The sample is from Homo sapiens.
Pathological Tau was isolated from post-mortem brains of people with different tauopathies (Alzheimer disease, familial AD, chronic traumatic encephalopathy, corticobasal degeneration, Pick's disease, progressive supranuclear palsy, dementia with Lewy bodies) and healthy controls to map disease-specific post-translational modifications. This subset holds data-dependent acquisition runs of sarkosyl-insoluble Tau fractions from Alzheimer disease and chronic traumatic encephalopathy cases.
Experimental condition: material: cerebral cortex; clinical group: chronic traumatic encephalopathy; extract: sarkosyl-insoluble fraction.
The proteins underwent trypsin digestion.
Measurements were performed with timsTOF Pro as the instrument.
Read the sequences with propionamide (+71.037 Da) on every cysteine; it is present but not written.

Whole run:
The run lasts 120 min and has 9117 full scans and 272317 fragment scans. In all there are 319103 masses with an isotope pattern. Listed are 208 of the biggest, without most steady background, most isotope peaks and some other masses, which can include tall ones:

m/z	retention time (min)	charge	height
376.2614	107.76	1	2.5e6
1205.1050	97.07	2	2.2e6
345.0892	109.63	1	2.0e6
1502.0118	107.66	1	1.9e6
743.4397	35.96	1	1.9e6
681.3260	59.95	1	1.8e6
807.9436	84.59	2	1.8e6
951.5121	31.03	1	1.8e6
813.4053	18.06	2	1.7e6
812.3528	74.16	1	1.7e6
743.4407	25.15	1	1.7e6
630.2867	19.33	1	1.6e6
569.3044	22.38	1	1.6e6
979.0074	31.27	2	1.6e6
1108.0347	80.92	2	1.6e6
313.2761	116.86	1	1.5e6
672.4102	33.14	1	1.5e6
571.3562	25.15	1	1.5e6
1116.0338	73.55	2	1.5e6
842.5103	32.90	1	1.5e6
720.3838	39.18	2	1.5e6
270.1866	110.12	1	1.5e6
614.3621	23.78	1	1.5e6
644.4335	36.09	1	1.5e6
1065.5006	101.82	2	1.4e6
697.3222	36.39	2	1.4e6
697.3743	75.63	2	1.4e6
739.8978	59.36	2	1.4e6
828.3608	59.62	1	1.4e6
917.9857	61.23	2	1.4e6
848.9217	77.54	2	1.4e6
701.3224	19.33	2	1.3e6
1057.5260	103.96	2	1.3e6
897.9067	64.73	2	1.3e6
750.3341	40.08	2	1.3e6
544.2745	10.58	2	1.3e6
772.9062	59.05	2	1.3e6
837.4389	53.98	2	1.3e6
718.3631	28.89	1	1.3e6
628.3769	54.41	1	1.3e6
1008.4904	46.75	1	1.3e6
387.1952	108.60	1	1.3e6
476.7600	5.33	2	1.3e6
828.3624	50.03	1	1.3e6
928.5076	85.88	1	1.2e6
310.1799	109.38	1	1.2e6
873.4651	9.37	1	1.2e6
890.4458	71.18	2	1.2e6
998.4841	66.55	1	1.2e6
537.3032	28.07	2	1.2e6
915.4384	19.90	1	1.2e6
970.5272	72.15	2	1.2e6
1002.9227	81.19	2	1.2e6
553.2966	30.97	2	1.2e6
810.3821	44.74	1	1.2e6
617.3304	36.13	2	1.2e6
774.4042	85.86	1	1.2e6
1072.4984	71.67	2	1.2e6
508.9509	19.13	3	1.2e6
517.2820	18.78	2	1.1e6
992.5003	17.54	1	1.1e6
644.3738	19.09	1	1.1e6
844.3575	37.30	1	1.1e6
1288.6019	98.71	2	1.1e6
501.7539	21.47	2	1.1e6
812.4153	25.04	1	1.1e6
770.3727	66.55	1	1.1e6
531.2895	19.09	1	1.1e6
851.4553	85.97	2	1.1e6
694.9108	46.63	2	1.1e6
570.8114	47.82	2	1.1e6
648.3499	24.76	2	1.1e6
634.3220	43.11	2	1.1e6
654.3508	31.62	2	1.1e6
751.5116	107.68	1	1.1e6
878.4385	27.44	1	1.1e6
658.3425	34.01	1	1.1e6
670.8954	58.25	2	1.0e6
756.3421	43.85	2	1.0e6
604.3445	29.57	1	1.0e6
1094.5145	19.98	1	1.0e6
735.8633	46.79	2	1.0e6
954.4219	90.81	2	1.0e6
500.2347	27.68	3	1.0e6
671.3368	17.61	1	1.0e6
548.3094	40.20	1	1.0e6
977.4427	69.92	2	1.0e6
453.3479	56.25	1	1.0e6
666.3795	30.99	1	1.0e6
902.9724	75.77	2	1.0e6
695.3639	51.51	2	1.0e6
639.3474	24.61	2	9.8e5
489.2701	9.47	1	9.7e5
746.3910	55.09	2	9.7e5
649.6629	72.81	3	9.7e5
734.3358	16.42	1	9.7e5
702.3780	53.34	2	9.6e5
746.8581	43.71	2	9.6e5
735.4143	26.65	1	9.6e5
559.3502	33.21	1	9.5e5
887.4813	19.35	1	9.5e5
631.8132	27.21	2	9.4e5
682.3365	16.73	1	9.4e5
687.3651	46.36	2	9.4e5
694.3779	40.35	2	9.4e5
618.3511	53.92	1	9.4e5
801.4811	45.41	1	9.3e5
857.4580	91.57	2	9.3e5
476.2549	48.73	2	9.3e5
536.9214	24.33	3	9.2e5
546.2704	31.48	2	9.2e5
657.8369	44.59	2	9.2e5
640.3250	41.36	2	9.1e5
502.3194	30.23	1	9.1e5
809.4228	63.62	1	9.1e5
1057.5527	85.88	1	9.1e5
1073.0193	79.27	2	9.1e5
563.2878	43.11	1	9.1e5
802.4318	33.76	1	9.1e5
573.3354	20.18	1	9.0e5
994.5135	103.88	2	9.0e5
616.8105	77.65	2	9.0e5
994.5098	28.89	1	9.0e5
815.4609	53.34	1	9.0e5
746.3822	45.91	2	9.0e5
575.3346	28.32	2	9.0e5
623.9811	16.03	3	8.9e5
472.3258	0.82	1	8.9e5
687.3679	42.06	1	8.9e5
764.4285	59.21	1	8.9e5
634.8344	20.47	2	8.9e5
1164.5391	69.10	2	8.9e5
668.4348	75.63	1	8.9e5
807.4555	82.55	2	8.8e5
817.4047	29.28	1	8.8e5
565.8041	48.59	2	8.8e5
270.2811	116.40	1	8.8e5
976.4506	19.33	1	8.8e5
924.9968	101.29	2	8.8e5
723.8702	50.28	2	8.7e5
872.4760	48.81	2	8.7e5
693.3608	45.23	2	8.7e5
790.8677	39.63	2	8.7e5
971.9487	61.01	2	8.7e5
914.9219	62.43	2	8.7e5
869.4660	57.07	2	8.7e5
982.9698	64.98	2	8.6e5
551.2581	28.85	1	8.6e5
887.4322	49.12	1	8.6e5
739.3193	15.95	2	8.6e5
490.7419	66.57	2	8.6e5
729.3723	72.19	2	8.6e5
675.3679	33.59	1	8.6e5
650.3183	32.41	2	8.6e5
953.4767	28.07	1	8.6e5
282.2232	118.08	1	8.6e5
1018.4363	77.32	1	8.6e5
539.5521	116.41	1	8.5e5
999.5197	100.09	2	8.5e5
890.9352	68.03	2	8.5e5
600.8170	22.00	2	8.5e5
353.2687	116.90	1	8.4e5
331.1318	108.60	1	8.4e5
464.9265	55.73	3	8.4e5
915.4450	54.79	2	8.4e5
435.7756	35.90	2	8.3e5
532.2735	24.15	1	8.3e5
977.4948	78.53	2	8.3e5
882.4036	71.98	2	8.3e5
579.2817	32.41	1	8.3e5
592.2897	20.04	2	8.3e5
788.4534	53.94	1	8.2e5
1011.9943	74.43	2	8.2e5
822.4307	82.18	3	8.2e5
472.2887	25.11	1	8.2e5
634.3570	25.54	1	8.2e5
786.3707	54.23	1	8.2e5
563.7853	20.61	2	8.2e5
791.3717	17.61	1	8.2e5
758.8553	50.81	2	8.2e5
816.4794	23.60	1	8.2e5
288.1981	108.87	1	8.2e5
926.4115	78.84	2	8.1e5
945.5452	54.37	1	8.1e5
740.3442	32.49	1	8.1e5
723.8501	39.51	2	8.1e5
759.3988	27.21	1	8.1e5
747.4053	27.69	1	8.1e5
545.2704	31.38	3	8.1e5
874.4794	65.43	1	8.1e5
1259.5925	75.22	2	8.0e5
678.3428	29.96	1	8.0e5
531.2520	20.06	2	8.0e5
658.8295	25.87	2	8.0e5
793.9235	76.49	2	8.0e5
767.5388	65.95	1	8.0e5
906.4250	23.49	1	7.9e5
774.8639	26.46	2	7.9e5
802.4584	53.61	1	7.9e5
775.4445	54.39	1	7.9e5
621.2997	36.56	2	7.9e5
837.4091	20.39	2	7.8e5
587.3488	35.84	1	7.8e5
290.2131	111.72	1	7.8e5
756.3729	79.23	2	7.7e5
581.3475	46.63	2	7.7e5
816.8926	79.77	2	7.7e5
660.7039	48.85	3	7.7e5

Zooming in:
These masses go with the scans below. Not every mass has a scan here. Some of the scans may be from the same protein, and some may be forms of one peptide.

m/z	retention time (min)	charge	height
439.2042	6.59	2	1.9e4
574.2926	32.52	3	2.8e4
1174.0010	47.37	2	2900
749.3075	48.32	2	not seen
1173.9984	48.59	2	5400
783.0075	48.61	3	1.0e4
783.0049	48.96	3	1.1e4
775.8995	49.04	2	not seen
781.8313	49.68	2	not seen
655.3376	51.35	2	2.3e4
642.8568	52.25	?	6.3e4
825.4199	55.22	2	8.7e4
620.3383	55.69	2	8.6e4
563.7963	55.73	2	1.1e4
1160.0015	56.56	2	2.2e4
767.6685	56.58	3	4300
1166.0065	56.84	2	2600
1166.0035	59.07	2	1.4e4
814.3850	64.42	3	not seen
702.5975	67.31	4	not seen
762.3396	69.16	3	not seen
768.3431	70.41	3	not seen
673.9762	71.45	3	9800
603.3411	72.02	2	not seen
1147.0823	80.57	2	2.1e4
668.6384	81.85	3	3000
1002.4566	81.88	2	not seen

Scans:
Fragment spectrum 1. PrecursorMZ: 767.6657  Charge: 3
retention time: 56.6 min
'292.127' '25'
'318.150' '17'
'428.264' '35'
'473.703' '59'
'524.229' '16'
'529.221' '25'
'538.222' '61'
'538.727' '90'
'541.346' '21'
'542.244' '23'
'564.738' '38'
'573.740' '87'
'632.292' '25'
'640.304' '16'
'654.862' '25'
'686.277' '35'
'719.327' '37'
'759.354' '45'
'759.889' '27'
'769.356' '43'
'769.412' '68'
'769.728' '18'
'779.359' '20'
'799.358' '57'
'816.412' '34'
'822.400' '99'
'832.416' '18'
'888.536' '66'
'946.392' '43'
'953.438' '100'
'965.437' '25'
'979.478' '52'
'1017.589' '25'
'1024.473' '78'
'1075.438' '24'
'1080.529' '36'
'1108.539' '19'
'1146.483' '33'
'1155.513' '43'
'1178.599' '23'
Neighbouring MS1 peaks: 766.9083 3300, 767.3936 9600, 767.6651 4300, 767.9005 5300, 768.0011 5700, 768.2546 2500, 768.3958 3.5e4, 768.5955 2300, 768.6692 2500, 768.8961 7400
Putative IDs:
1. ASSHSTDLM[Oxidation]EAMAMGS[Dehydrated]VEASYK | very low
2. ASSHSTDLM[Oxidation]EAMAMGSVEAS[Dehydrated]YK | very low
3. ASSHSTDLM[Oxidation]EAMAMGSVE[Dehydrated]ASYK | very low
The peaks do not settle the modification site.
Protein: Isoform M1 of Pyruvate kinase PKM (PKM, P14618-2), if the peptide is right
Interpreted peaks (first sequence):
y8	822.400
y9 +M	953.438
y10 +A	1024.473
y11 +M	1155.513
b7	686.277
b8 +L	799.358
b9 +M[Oxidation]	946.392
b9++	473.703
b10 +E	1075.438
b10++	538.222
b11 +A	1146.483
b11++	573.740
b10-H2O++	529.221
b11-H2O++	564.738

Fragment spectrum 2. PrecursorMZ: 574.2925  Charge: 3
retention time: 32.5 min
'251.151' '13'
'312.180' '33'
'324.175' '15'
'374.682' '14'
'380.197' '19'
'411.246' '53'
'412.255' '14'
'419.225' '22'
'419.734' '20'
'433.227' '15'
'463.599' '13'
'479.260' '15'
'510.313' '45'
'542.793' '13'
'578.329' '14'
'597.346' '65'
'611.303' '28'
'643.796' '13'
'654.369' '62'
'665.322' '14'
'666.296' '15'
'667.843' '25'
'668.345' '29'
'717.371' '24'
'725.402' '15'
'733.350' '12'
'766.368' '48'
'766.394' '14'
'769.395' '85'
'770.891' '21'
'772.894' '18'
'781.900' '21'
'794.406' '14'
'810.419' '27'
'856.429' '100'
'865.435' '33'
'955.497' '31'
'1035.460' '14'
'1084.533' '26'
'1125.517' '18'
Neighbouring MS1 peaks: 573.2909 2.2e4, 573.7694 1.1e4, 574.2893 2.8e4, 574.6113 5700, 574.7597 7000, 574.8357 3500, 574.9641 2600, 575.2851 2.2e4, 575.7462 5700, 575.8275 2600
Putative IDs:
1. TGEVLHEVSN[Deamidated]GSVVHR | high
Protein: Zinc finger MYM-type protein 3 (ZMYM3, Q14202)
Interpreted peaks:
y2 +HR	312.180
y3 +V	411.246
y4 +V	510.313
y5 +S	597.346
y6 +G	654.369
y7 +N[Deamidated]	769.395
y8 +S	856.429
y9 +V	955.497
y10 +E	1084.533
y11++ +H	611.303
y12++ +L	667.843
y13++ +V	717.371
y14++ +E	781.900
y15++ +G	810.419
b7	766.368
b8 +V	865.435
b8++	433.227
y14-H2O++	772.894
b7-H2O++	374.682
LH internal	251.151
EVLH internal	479.260
y12++ isotope	668.345

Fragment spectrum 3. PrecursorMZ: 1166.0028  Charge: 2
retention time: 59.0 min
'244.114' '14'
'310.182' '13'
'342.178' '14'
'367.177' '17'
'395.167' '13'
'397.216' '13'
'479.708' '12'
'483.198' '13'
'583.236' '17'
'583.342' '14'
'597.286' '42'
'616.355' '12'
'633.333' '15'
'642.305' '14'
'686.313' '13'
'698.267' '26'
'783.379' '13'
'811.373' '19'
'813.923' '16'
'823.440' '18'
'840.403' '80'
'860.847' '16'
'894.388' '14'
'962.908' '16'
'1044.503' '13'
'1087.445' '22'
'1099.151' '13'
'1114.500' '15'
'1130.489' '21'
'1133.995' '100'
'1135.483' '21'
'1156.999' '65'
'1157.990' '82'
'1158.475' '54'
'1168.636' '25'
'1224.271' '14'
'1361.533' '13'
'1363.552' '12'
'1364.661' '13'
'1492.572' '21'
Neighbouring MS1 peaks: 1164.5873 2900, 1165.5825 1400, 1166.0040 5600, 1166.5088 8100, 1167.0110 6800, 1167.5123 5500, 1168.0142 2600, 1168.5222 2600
Putative IDs: unassigned

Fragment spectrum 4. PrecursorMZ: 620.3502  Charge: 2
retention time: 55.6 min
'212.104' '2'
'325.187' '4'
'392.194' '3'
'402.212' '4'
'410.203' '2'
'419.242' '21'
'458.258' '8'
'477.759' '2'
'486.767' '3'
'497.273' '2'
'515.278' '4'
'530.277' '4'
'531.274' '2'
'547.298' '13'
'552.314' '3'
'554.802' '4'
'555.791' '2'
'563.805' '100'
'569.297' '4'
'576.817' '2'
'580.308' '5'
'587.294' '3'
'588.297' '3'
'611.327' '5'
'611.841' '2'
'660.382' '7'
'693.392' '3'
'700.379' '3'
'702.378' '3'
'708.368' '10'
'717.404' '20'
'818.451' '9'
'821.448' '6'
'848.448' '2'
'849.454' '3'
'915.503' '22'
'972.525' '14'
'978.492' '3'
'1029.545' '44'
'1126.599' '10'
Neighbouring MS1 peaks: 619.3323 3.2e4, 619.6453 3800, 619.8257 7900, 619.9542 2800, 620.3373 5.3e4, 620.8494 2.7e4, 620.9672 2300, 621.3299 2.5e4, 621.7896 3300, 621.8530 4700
Putative IDs:
1. LPGGPTGLQPFR | high
Protein: Kelch repeat and BTB domain-containing protein 11 (KBTBD11, O94819)
Interpreted peaks:
y3 +PFR	419.242
y4 +Q	547.298
y5 +L	660.382
y6 +G	717.404
y7 +T	818.451
y8 +P	915.503
y8++	458.258
y9 +G	972.525
y9++	486.767
y10 +G	1029.545
y10++	515.278
y11 +P	1126.599
y11++	563.805
b4	325.187
b7 +PTG	580.308
b8 +L	693.392
b9 +Q	821.448
y3-NH3	402.212
y4-NH3	530.277
y6-NH3	700.379
y9-H2O++	477.759
y11-H2O++	554.802
a7	552.314
PGG internal	212.104
PGGPT internal	410.203
PTGLQ internal	497.273

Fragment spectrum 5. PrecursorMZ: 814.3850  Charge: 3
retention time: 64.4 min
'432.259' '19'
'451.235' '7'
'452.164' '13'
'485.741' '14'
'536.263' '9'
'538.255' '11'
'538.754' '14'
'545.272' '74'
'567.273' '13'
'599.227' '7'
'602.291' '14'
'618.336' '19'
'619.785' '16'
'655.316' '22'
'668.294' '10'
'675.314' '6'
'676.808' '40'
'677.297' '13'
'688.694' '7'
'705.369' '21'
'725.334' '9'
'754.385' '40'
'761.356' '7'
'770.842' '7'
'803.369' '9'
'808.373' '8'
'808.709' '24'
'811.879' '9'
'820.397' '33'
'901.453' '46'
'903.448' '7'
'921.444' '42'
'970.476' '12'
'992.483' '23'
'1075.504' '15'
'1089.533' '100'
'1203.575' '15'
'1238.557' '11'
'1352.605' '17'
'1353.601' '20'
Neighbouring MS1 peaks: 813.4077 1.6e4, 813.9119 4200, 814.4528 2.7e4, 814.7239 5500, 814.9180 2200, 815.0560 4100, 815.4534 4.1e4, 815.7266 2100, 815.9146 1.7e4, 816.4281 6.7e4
Putative IDs:
1. ARPSDQVFCYNPATDSWSAVR | high
Protein: Kelch repeat and BTB domain-containing protein 11 (KBTBD11, O94819)
Interpreted peaks:
y4	432.259
y5 +W	618.336
y6 +S	705.369
y7 +D	820.397
y8 +T	921.444
y9 +A	992.483
y10 +P	1089.533
y10++	545.272
y11 +N	1203.575
y11++	602.291
y13++ +CY	770.842
b6	655.316
b7 +V	754.385
b8 +F	901.453
b8++	451.235
b9 +C	1075.504
b9++	538.255
b10 +Y	1238.557
b10++	619.785
b11 +N	1352.605
b11++	676.808
b12++ +P	725.334
y7-NH3	803.369
y10-H2O++	536.263
y12-NH3++	675.314
b11-NH3++	668.294
parent-H2O+++	808.373
parent-NH3+++	808.709
CYN internal	452.164
FCYN internal	599.227
b9++ isotope	538.754
b11 isotope	1353.601

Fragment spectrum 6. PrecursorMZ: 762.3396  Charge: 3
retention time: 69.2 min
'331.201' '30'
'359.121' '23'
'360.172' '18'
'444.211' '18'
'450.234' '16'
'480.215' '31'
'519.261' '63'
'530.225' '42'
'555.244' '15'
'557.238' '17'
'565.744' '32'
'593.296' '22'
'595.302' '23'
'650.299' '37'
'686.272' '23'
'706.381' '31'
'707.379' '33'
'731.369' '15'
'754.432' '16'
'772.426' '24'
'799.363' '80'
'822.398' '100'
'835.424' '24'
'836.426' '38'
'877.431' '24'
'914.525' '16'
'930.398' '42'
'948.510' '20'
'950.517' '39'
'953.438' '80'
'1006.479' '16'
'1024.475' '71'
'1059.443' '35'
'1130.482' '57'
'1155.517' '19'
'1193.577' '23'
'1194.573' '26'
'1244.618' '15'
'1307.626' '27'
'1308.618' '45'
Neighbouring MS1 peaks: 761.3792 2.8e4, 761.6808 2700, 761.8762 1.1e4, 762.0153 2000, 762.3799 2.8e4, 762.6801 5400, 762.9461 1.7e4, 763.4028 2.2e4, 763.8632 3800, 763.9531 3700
Putative IDs:
1. ASSHSTDLMEAMAMGSVEAS[Dehydrated]YK | very low
Protein: Isoform M1 of Pyruvate kinase PKM (PKM, P14618-2), if the peptide is right
Interpreted peaks:
y4	450.234
y8	822.398
y9 +M	953.438
y10 +A	1024.475
y11 +M	1155.517
b7	686.272
b8 +L	799.363
b9 +M	930.398
b10 +E	1059.443
b10++	530.225
b11 +A	1130.482
b11++	565.744

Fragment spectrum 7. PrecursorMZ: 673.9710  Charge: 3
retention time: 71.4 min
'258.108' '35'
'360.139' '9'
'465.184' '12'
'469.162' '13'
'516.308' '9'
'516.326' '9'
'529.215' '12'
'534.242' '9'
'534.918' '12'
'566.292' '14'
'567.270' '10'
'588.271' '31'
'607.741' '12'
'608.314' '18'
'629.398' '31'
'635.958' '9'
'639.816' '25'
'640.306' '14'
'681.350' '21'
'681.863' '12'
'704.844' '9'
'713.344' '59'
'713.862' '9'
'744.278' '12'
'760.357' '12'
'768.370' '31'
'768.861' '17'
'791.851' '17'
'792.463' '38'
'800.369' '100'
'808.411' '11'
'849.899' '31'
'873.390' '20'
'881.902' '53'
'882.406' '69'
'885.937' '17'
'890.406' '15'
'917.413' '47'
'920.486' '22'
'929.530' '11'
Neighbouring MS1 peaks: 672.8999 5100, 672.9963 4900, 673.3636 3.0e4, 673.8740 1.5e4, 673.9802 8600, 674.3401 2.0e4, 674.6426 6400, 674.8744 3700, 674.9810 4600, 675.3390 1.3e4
Putative IDs:
1. DAAYCFM[Oxidation]SDHYLEVLR | high
Protein: Kelch repeat and BTB domain-containing protein 11 (KBTBD11, O94819)
Interpreted peaks:
y4	516.308
y5 +L	629.398
y6 +Y	792.463
y7 +H	929.530
y9++ +SD	566.292
y10++ +M[Oxidation]	639.816
y11++ +F	713.344
y12++ +C	800.369
y13++ +Y	881.902
y13+++	588.271
y14++ +A	917.413
b3 +DAA	258.108
y11-CH4SO++	681.350
y12-CH4SO++	768.370
y12-NH3++	791.851
y13-CH4SO++	849.899
y13-NH3++	873.390
y13++ isotope	882.406

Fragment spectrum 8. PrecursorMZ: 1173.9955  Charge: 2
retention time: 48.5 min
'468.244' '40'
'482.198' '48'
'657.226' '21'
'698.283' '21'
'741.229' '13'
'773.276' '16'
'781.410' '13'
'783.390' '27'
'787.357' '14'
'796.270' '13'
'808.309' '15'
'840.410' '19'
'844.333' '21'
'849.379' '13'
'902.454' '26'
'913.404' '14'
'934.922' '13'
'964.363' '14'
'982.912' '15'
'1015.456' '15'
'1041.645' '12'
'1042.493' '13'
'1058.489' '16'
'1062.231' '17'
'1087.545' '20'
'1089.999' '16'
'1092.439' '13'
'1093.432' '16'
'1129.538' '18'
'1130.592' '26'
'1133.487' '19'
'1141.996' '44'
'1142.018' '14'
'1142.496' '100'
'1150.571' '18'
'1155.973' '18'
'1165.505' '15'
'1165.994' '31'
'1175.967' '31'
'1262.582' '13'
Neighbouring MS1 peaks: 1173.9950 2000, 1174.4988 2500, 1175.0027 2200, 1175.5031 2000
Putative IDs: no confident match

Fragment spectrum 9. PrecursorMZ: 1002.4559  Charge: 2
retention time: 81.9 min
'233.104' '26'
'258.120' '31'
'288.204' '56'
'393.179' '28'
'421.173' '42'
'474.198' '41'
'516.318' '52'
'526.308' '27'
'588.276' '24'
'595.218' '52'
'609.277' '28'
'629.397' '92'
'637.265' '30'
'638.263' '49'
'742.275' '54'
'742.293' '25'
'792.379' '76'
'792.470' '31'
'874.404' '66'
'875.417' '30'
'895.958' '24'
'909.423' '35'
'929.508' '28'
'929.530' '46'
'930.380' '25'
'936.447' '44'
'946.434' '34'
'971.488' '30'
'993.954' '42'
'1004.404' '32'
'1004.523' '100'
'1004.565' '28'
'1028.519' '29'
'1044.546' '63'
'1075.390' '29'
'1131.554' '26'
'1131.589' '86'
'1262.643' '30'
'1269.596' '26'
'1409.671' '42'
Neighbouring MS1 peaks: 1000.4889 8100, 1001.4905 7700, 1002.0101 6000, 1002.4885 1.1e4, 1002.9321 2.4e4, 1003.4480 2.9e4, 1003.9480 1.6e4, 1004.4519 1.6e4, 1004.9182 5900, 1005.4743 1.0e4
Relative to scan 7, this peptide measures about 15.99 Da lighter. Shared peaks include that scan's y4, y5, y6 and y7. Shifted by that mass, divided by the ion's charge: that scan's y12++ to 792.379, y14++ to 909.423.
Putative IDs:
1. DAAYCFMSDHYLEVLR | high
Protein: Kelch repeat and BTB domain-containing protein 11 (KBTBD11, O94819)
Interpreted peaks:
y2 +LR	288.204
y4 +EV	516.318
y5 +L	629.397
y6 +Y	792.470
y7 +H	929.530
y8 +D	1044.546
y9 +S	1131.589
y10 +M	1262.643
y11 +F	1409.671
y12++ +C	792.379
y14++ +AY	909.423
b4	421.173
b5 +C	595.218
b6 +F	742.293
b9 +MSD	1075.390
a4	393.179
parent-NH3++	993.954

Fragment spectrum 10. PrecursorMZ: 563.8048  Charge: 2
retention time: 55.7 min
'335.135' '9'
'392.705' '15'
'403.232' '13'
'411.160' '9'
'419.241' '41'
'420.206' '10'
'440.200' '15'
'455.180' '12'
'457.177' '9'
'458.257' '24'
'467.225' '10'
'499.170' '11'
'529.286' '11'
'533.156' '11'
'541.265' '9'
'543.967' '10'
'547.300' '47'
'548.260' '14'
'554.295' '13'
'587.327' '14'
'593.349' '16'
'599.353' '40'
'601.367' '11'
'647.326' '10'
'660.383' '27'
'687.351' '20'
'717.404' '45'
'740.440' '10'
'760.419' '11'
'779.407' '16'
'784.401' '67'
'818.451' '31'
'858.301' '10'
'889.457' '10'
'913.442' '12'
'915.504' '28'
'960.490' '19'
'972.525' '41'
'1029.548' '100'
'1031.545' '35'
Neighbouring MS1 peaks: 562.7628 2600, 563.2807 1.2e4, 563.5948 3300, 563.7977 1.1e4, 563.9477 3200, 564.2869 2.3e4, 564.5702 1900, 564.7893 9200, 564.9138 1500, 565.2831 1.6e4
Compared with scan 4, this peptide measures about 113.09 Da lighter. The peaks in common include scan 4's y4, y5, y6, y7, y8, y8++, y9 and y10. Moved by the same mass: that scan's b7 to 467.225 (b6 here).
Putative IDs:
1. PGGPTGLQPFR | high
Protein: Kelch repeat and BTB domain-containing protein 11 (KBTBD11, O94819)
Interpreted peaks:
y3 +PFR	419.241
y4 +Q	547.300
y5 +L	660.383
y6 +G	717.404
y7 +T	818.451
y8 +P	915.504
y8++	458.257
y9 +G	972.525
y10 +G	1029.548
b6	467.225
y4-H2O	529.286

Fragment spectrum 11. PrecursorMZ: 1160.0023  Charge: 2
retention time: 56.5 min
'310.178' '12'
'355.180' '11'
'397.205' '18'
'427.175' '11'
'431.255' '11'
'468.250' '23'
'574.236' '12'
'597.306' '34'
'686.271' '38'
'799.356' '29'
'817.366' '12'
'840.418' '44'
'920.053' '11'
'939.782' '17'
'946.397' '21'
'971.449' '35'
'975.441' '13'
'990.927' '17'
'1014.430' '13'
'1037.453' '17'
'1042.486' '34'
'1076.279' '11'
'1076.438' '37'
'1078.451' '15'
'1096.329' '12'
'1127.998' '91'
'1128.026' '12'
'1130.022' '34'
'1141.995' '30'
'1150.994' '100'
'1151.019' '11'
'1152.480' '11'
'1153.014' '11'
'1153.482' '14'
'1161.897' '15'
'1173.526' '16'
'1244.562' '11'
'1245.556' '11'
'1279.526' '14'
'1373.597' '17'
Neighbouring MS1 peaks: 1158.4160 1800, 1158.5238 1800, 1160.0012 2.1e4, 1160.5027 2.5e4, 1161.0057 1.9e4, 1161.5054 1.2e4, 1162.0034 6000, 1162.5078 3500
Putative IDs:
1. ASSHSTDLM[Oxidation]EAMAMGSVEASYK | high
Protein: Isoform M1 of Pyruvate kinase PKM (PKM, P14618-2)
Interpreted peaks:
y2 +YK	310.178
y3 +S	397.205
y4 +A	468.250
y8	840.418
y9 +M	971.449
y10 +A	1042.486
y11 +M	1173.526
y12 +A	1244.562
y13 +E	1373.597
y15++ +LM[Oxidation]	817.366
y19++	1037.453
b7	686.271
b8 +L	799.356
b9 +M[Oxidation]	946.397
parent-CH4SO++	1127.998
parent-H2O++	1150.994
y12 isotope	1245.556

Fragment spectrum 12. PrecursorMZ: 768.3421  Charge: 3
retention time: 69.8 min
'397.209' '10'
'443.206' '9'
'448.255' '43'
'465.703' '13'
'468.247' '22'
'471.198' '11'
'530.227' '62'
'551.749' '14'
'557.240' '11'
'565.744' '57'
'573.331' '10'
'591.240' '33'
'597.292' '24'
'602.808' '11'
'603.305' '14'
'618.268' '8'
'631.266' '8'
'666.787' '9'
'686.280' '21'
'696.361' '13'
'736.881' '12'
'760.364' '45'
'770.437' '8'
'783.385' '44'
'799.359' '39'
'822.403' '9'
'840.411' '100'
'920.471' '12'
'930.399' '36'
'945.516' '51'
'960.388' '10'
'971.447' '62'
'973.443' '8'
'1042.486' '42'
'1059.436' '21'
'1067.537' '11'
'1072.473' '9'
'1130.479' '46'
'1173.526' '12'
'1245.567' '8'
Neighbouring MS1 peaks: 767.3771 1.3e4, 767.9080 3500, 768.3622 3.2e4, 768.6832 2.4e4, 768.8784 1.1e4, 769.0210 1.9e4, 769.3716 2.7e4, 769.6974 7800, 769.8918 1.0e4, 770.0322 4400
Compared with scan 11, this peptide measures about 15.99 Da lighter. Recurring here: scan 11's b7, b8, y3, y4, y8, y9, y10 and y11. Moved by the same mass: that scan's b9 to 930.399.
Putative IDs:
1. ASSHSTDLMEAMAMGSVEASYK | high
Protein: Isoform M1 of Pyruvate kinase PKM (PKM, P14618-2)
Interpreted peaks:
y3 +SYK	397.209
y4 +A	468.247
y5 +E	597.292
y6 +V	696.361
y7 +S	783.385
y8 +G	840.411
y9 +M	971.447
y10 +A	1042.486
y11 +M	1173.526
b7	686.280
b8 +L	799.359
b9 +M	930.399
b9++	465.703
b10 +E	1059.436
b10++	530.227
b11 +A	1130.479
b11++	565.744
b12++ +M	631.266
b13++ +A	666.787
y8-H2O	822.403

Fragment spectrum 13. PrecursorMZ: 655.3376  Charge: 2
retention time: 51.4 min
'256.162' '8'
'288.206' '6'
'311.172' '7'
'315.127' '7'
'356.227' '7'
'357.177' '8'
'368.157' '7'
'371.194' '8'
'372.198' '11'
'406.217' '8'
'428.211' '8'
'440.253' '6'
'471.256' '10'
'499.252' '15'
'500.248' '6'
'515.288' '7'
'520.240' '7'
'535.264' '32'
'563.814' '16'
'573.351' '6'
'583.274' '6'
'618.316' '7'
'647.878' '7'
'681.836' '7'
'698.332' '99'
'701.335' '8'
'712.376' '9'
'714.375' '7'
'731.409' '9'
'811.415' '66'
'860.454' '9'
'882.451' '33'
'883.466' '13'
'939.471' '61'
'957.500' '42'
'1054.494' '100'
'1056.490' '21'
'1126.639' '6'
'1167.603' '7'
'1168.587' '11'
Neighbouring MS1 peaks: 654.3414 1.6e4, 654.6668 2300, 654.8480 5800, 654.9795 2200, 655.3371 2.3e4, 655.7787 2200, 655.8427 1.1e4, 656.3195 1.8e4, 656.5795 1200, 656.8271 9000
Putative IDs:
1. AALDGAIYCVSR | high
Protein: Kelch repeat and BTB domain-containing protein 11 (KBTBD11, O94819)
Interpreted peaks:
y4	535.264
y5 +Y	698.332
y6 +I	811.415
y6++	406.217
y7 +A	882.451
y8 +G	939.471
y9 +D	1054.494
y10 +L	1167.603
b3 +AAL	256.162
b4 +D	371.194
b5 +G	428.211
b6 +A	499.252
a6	471.256
ALDG internal	357.177

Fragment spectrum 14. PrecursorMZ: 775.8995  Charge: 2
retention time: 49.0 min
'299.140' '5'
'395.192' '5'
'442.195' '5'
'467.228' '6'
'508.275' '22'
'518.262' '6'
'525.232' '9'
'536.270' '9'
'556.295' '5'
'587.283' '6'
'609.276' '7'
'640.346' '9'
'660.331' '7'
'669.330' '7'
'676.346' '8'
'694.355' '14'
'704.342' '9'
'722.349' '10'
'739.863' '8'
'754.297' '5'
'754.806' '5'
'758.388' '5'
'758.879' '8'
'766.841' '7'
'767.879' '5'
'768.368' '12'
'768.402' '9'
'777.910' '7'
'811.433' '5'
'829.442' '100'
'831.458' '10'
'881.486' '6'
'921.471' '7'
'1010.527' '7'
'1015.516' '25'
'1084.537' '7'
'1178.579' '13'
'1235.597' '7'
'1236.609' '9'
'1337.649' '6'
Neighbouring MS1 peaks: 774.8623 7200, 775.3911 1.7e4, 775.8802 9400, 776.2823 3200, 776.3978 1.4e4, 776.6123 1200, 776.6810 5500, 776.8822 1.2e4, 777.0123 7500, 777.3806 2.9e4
Putative IDs:
1. LTTGYWPTQSATPK | fairly high
Protein: Cullin-3 (CUL3, Q13618)
Interpreted peaks:
y8	829.442
y9 +W	1015.516
y10 +Y	1178.579
y11 +G	1235.597
b5	536.270
b6 +W	722.349
y8-H2O	811.433
b5-H2O	518.262
b6-H2O	704.342
a5	508.275
a6	694.355
y11 isotope	1236.609

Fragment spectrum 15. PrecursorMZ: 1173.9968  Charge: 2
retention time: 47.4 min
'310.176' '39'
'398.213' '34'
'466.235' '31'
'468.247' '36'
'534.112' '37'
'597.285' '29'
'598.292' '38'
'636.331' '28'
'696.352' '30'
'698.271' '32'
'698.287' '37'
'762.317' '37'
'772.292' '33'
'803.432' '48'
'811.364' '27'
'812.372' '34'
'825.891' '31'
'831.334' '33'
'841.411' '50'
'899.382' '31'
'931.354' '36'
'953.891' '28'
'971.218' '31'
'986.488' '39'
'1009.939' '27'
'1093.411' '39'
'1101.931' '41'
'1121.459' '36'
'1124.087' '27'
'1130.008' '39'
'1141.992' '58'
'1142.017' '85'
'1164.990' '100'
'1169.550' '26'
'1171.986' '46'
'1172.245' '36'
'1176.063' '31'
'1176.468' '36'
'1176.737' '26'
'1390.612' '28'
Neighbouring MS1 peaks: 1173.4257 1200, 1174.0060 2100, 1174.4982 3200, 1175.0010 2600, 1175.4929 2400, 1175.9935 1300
Putative IDs: no confident match

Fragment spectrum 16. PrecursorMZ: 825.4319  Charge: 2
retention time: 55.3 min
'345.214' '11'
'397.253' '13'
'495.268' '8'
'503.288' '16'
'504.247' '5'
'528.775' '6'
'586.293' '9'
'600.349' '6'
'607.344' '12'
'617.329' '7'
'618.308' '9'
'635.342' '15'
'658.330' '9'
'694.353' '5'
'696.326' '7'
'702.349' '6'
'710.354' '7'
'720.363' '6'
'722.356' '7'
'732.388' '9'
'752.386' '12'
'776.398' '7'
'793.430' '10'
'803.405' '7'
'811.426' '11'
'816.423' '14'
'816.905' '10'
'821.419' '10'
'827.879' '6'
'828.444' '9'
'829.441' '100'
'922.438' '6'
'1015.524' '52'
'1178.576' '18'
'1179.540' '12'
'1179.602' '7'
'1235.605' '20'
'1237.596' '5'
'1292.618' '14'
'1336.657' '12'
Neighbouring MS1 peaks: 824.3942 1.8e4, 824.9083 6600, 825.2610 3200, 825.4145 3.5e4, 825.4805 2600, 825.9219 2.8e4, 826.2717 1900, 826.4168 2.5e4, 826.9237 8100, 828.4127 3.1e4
Against scan 14, the neutral mass is about 99.06 Da heavier. Shared peaks include scan 14's y8, y9, y10 and y11. Moved by the same mass: scan 14's b5 to 635.342 (b6 here), b6 to 821.419 (b7 here).
Putative IDs:
1. VLTTGYWPTQSATPK | high
Protein: Cullin-3 (CUL3, Q13618)
Interpreted peaks:
y3 +TPK	345.214
y5 +SA	503.288
y7 +TQ	732.388
y8 +P	829.441
y9 +W	1015.524
y10 +Y	1178.576
y11 +G	1235.605
y11++	618.308
y12 +T	1336.657
b6	635.342
b7 +W	821.419
y8-H2O	811.426
y13-H2O++	710.354
b6-H2O	617.329
b7-H2O	803.405
a6	607.344
a7	793.430
parent-H2O++	816.423
Probable co-eluting peptide: FPLIEQTYYPNHK/2 at m/z 825.43, with y4 495.268, y5 658.330, y7 922.438, y9 1179.540

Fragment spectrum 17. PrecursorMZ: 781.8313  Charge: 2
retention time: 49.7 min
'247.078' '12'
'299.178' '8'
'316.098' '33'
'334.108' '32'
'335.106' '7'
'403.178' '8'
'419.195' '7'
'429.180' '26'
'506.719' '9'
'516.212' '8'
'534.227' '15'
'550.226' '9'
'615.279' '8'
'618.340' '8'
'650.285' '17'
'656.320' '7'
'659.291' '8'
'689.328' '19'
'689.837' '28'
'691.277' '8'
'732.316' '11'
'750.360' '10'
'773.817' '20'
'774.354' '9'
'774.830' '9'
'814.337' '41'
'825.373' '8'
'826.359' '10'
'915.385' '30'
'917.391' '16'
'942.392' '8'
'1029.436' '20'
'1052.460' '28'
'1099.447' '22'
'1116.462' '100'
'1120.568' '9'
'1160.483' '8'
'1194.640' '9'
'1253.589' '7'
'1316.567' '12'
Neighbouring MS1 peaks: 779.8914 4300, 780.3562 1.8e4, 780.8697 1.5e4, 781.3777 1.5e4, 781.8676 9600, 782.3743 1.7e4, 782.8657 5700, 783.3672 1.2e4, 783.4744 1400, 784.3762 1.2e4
Putative IDs:
1. DMSISNTTM[Oxidation]DEFR | high
Protein: Cullin-3 (CUL3, Q13618)
Interpreted peaks:
y6	814.337
y7 +T	915.385
y8 +N	1029.436
y9 +S	1116.462
y10++ +I	615.279
y11 +S	1316.567
b2 +DM	247.078
b3 +S	334.108
b5 +IS	534.227
y9-NH3	1099.447
y9-NH3++	550.226
y11-NH3++	650.285
b3-H2O	316.098
b4-H2O	429.180
b5-H2O	516.212
MSIS internal	419.195

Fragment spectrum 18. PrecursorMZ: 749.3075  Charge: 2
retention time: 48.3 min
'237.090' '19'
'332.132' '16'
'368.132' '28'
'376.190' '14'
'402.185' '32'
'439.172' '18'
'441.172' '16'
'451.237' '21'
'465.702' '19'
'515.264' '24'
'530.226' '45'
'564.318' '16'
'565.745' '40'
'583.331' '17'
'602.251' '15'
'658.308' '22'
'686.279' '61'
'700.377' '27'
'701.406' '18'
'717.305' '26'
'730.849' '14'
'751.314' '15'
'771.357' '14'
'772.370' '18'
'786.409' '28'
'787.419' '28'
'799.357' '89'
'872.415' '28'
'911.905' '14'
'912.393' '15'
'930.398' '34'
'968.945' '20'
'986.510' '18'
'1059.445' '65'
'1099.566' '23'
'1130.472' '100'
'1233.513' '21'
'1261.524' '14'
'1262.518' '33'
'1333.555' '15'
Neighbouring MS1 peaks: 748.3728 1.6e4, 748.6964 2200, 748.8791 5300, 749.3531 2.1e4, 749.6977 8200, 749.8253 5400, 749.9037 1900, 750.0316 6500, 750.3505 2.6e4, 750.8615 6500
Compared with scan 12, the neutral mass is about 805.40 Da lighter. Recurring here: scan 12's b7, b8, b9, b9++, b10, b10++, b11 and b11++. Shifted by that mass: that scan's y11 to 368.132 (y3 here).
Putative IDs:
1. ASSHSTDLMEAMAM[Oxidation] | medium
2. ASSHSTDLMEAM[Oxidation]AM | very low
The peaks do not settle the modification site.
Protein: Isoform M1 of Pyruvate kinase PKM (PKM, P14618-2)
Interpreted peaks (first sequence):
y2 +AM[Oxidation]	237.090
y3 +M	368.132
y4 +A	439.172
b7	686.279
b8 +L	799.357
b9 +M	930.398
b9++	465.702
b10 +E	1059.445
b10++	530.226
b11 +A	1130.472
b11++	565.745
b12 +M	1261.524
b9-H2O	912.393
parent-CH4SO++	717.305
HSTD internal	441.172

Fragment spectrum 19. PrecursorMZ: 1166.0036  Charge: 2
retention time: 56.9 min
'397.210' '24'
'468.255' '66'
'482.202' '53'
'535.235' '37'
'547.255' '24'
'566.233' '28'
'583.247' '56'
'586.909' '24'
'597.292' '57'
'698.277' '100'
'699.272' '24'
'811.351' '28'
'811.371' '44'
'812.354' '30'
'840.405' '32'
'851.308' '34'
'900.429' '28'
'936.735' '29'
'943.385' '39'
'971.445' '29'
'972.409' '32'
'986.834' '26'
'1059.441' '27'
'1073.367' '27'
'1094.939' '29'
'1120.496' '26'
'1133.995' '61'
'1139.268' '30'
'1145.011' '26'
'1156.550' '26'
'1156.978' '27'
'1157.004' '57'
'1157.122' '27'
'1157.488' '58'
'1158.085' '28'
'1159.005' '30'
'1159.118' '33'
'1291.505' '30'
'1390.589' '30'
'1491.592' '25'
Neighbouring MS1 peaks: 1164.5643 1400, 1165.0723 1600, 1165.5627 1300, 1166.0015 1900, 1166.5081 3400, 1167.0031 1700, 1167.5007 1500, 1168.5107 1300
Putative IDs: no confident match

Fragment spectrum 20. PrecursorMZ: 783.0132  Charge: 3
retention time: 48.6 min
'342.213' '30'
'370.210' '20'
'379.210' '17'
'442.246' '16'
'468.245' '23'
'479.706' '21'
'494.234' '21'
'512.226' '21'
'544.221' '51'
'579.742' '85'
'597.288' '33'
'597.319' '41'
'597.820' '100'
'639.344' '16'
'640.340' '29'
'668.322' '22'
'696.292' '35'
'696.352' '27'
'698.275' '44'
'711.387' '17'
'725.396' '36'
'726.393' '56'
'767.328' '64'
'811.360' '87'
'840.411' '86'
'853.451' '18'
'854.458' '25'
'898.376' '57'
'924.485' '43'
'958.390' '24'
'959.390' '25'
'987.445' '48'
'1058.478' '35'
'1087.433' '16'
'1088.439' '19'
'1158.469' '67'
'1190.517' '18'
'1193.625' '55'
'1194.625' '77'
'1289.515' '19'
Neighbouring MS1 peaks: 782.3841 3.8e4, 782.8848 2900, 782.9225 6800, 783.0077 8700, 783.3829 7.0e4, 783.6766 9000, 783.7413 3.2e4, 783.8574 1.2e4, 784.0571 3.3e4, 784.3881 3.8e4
Putative IDs:
1. AS[Formyl]SHSTDLMEAMAM[Oxidation]GSVEASYK | very low
2. ASS[Formyl]HSTDLMEAMAM[Oxidation]GSVEASYK | very low
3. ASSHS[Formyl]TDLMEAMAM[Oxidation]GSVEASYK | very low
The peaks do not settle the modification site.
Protein: Isoform M1 of Pyruvate kinase PKM (PKM, P14618-2), if the peptide is right
Interpreted peaks (first sequence):
y4	468.245
y5 +E	597.288
y6 +V	696.352
y8 +GS	840.411
y9 +M[Oxidation]	987.445
y9++	494.234
y10 +A	1058.478
b9	958.390
b9++	479.706
b10 +E	1087.433
b10++	544.221
b11 +A	1158.469
b11++	579.742
b12 +M	1289.515
b9 isotope	959.390
b10 isotope	1088.439

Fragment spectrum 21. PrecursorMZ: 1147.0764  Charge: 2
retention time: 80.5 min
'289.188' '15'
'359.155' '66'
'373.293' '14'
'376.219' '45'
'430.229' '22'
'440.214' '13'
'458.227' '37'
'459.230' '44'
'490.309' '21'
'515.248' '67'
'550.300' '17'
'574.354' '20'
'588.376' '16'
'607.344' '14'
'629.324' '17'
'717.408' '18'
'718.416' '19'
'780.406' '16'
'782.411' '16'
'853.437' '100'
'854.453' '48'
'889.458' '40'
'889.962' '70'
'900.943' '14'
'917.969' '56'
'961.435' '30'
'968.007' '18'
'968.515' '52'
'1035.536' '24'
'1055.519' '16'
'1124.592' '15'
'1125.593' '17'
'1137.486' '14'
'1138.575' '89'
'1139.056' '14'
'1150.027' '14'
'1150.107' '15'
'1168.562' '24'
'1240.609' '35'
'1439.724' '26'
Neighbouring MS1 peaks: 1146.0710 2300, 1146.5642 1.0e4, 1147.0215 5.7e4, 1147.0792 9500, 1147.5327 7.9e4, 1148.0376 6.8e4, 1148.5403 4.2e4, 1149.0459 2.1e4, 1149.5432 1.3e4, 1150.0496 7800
Putative IDs:
1. ATDAVGPQLSLANCYEVLSAAK isolated at M+1 | medium
2. ATDAVGPQ[Deamidated]LSLANCYEVLSAAK | very low
Protein: Kelch repeat and BTB domain-containing protein 11 (KBTBD11, O94819)
Interpreted peaks (first sequence):
y3 +AAK	289.188
y4 +S	376.219
y6 +VL	588.376
y7 +E	717.408
y10 +NCY	1168.562
y13 +SLA	1439.724
y16++ +PQL	889.458
y17++ +G	917.969
b4	359.155
b5 +V	458.227
b6 +G	515.248
b9 +PQL	853.437
b12 +SLA	1124.592
b5-H2O	440.214
b11-H2O	1035.536
a5	430.229
y7 isotope	718.416
y16++ isotope	889.962
b12 isotope	1125.593

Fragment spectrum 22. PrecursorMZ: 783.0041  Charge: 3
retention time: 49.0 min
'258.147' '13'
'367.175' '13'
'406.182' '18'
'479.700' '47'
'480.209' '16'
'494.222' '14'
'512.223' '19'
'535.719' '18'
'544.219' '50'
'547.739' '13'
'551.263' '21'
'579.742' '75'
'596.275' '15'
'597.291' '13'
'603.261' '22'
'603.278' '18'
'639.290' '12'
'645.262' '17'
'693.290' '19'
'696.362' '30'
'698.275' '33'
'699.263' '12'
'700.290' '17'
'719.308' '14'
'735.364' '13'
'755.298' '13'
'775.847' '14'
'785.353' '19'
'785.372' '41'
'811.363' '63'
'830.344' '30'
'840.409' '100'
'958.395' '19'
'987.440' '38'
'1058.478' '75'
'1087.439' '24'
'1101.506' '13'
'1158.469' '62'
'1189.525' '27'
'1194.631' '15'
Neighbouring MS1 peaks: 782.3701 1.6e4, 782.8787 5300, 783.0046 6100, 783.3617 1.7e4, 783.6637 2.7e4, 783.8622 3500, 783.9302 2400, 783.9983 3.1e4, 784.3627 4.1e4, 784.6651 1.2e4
Putative IDs:
1. AS[Formyl]SHSTDLMEAMAM[Oxidation]GSVEASYK | very low
2. ASS[Formyl]HSTDLMEAMAM[Oxidation]GSVEASYK | very low
3. ASSHS[Formyl]TDLMEAMAM[Oxidation]GSVEASYK | very low
The peaks do not settle the modification site.
Protein: Isoform M1 of Pyruvate kinase PKM (PKM, P14618-2), if the peptide is right
Interpreted peaks (first sequence):
y5	597.291
y6 +V	696.362
y8 +GS	840.409
y9 +M[Oxidation]	987.440
y9++	494.222
y10 +A	1058.478
y11 +M	1189.525
b9	958.395
b9++	479.700
b10 +E	1087.439
b10++	544.219
b11 +A	1158.469
b11++	579.742
b12++ +M	645.262

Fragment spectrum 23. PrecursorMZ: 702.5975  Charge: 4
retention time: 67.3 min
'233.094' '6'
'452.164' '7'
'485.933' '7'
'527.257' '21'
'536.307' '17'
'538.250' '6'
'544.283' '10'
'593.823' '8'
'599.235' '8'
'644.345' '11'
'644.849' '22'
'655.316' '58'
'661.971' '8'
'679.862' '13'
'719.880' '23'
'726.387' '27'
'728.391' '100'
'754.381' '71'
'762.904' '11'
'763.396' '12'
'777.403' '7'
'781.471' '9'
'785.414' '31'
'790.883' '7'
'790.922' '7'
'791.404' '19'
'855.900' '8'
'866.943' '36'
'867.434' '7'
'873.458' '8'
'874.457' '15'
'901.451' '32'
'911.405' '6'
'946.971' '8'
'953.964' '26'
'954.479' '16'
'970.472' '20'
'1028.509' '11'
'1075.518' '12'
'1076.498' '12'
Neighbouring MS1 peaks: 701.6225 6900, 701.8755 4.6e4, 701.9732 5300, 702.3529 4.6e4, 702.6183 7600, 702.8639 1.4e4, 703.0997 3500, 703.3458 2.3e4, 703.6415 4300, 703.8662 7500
Compared with scan 5, the neutral mass is about 366.23 Da heavier. Shared peaks include that scan's b6, b7, b8 and b9++. Shifted by that mass, divided by the ion's charge: scan 5's y10++ to 728.391 (y13++ here), y11++ to 785.414 (y14++ here), y13++ to 953.964 (y16++ here).
Putative IDs:
1. ARPSDQVFCYNPATDSWSAVRPLR | fairly high
Protein: Kelch repeat and BTB domain-containing protein 11 (KBTBD11, O94819)
Interpreted peaks:
y9++	536.307
y10++ +D	593.823
y11++ +T	644.345
y12++ +A	679.862
y13++ +P	728.391
y13+++	485.933
y14++ +N	785.414
y15++ +Y	866.943
y16++ +C	953.964
b5	527.257
b6 +Q	655.316
b7 +V	754.381
b8 +F	901.451
b9++ +C	538.250
y7-NH3	781.471
y13-NH3++	719.880
a7	726.387
a8	873.458
CYN internal	452.164

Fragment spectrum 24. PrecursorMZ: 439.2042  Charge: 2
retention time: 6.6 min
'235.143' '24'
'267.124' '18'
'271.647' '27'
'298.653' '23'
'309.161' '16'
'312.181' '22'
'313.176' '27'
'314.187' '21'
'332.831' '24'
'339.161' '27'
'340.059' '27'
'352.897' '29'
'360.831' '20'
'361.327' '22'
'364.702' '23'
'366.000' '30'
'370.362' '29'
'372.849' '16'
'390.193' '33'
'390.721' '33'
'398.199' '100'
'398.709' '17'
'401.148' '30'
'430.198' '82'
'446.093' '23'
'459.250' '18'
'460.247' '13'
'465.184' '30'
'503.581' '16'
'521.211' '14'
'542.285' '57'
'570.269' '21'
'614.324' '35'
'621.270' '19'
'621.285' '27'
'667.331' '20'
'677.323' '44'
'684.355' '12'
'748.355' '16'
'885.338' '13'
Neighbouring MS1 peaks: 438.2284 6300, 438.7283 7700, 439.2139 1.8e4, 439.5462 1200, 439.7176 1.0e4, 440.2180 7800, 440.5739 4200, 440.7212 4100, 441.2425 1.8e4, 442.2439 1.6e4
Putative IDs:
1. EAAM[Oxidation]FHR | fairly high
Protein: Isoform M1 of Pyruvate kinase PKM (PKM, P14618-2)
Interpreted peaks:
y2 +HR	312.181
y3 +F	459.250
y5 +AM[Oxidation]	677.323
y5++	339.161
y6 +A	748.355
y4-CH4SO	542.285
b4-H2O	401.148
parent-H2O++	430.198

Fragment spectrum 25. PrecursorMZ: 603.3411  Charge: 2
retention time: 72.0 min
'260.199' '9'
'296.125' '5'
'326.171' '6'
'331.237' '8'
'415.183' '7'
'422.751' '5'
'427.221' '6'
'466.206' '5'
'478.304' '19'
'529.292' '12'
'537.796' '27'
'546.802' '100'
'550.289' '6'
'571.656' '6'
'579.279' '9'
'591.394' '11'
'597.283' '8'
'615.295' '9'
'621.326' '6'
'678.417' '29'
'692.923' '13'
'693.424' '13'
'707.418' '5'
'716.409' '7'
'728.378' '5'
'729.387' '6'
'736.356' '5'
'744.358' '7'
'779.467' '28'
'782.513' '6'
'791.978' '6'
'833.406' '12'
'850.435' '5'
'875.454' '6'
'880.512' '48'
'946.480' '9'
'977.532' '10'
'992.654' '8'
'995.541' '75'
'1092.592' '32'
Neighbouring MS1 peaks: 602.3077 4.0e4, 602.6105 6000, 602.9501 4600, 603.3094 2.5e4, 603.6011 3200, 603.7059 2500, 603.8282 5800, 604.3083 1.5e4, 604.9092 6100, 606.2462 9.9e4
Putative IDs:
1. LPDTTSIFALK | high
Protein: Cyclin-dependent kinase 16 (CDK16, Q00536)
Interpreted peaks:
y2 +LK	260.199
y3 +A	331.237
y4 +F	478.304
y5 +I	591.394
y6 +S	678.417
y7 +T	779.467
y8 +T	880.512
y9 +D	995.541
y10 +P	1092.592
y10++	546.802
b3 +LPD	326.171
b4 +T	427.221
b6 +TS	615.295
b7 +I	728.378
b8 +F	875.454
b9 +A	946.480
y9-H2O	977.532
y10-H2O++	537.796
b6-H2O	597.283
PDTT internal	415.183

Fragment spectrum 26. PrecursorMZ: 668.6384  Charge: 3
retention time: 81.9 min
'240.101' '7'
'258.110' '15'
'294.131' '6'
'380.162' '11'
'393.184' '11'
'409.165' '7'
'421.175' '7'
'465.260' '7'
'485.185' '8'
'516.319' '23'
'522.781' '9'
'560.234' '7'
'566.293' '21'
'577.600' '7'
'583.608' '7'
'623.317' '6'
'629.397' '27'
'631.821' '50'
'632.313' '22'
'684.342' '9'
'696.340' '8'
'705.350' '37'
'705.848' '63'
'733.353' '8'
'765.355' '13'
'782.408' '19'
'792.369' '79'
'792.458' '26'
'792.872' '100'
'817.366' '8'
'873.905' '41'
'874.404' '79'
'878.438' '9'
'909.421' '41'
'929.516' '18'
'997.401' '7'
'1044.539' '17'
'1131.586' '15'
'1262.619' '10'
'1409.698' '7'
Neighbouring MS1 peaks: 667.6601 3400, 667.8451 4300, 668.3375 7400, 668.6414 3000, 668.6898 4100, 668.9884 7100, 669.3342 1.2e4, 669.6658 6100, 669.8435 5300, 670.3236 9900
The same neutral mass as scan 9, at another charge and at about the same time. Recurring here: scan 9's y6, y7, y8, y9, y10, y11, y12++ and y14++.
Putative IDs:
1. DAAYCFMSDHYLEVLR | high
Protein: Kelch repeat and BTB domain-containing protein 11 (KBTBD11, O94819)
Interpreted peaks:
y4	516.319
y5 +L	629.397
y6 +Y	792.458
y7 +H	929.516
y7++	465.260
y8 +D	1044.539
y8++	522.781
y9 +S	1131.586
y9++	566.293
y10 +M	1262.619
y10++	631.821
y11 +F	1409.698
y11++	705.350
y12++ +C	792.369
y13++ +Y	873.905
y14++ +A	909.421
b3 +DAA	258.110
b4 +Y	421.175
y11-H2O++	696.340
b3-H2O	240.101
YCF internal	485.185
y11++ isotope	705.848
y12++ isotope	792.872
y13++ isotope	874.404

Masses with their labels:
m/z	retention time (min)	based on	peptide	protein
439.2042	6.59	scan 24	EAAM[Oxidation]FHR	PKM
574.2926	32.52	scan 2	TGEVLHEVSN[Deamidated]GSVVHR	ZMYM3
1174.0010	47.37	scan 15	unassigned	-
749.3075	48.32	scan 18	ASSHSTDLMEAMAM[Oxidation] (site uncertain)	PKM
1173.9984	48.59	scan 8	unassigned	-
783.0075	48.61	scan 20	AS[Formyl]SHSTDLMEAMAM[Oxidation]GSVEASYK (only a guess)	PKM, if the peptide is right
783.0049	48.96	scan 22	AS[Formyl]SHSTDLMEAMAM[Oxidation]GSVEASYK (only a guess)	PKM, if the peptide is right
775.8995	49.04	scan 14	LTTGYWPTQSATPK	CUL3
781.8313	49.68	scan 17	DMSISNTTM[Oxidation]DEFR	CUL3
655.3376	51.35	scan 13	AALDGAIYCVSR	KBTBD11
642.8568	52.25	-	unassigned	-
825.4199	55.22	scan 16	VLTTGYWPTQSATPK	CUL3
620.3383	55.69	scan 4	LPGGPTGLQPFR	KBTBD11
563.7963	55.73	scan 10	PGGPTGLQPFR	KBTBD11
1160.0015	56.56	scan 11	ASSHSTDLM[Oxidation]EAMAMGSVEASYK	PKM
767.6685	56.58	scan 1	ASSHSTDLM[Oxidation]EAMAMGS[Dehydrated]VEASYK (only a guess)	PKM, if the peptide is right
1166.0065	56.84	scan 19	unassigned	-
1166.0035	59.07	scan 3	unassigned	-
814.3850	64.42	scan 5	ARPSDQVFCYNPATDSWSAVR	KBTBD11
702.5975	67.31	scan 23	ARPSDQVFCYNPATDSWSAVRPLR	KBTBD11
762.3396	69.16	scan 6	ASSHSTDLMEAMAMGSVEAS[Dehydrated]YK (only a guess)	PKM, if the peptide is right
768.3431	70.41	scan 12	ASSHSTDLMEAMAMGSVEASYK	PKM
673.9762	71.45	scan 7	DAAYCFM[Oxidation]SDHYLEVLR	KBTBD11
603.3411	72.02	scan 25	LPDTTSIFALK	CDK16
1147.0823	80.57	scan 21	ATDAVGPQLSLANCYEVLSAAK isolated at M+1 (modification uncertain)	KBTBD11
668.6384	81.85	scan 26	DAAYCFMSDHYLEVLR	KBTBD11
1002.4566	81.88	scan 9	DAAYCFMSDHYLEVLR	KBTBD11

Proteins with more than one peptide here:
- Scans 4, 5, 7, 9, 10, 13, 21, 23 and 26: 7 peptides of Kelch repeat and BTB domain-containing protein 11 (KBTBD11, O94819). These scans cover residues 223-244, 253-268, 376-399, 543-554 and 556-567 of its 623 residues.
- Scans 11, 12, 18 and 24: 3 peptides of Isoform M1 of Pyruvate kinase PKM (PKM, P14618-2). These scans cover residues 386-392 and 401-422 of its 531 residues. Scans 1, 6, 20 and 22 may belong here too.
- Scans 14, 16 and 17: 3 peptides of Cullin-3 (CUL3, Q13618). These scans cover residues 476-488 and 507-521 of its 768 residues.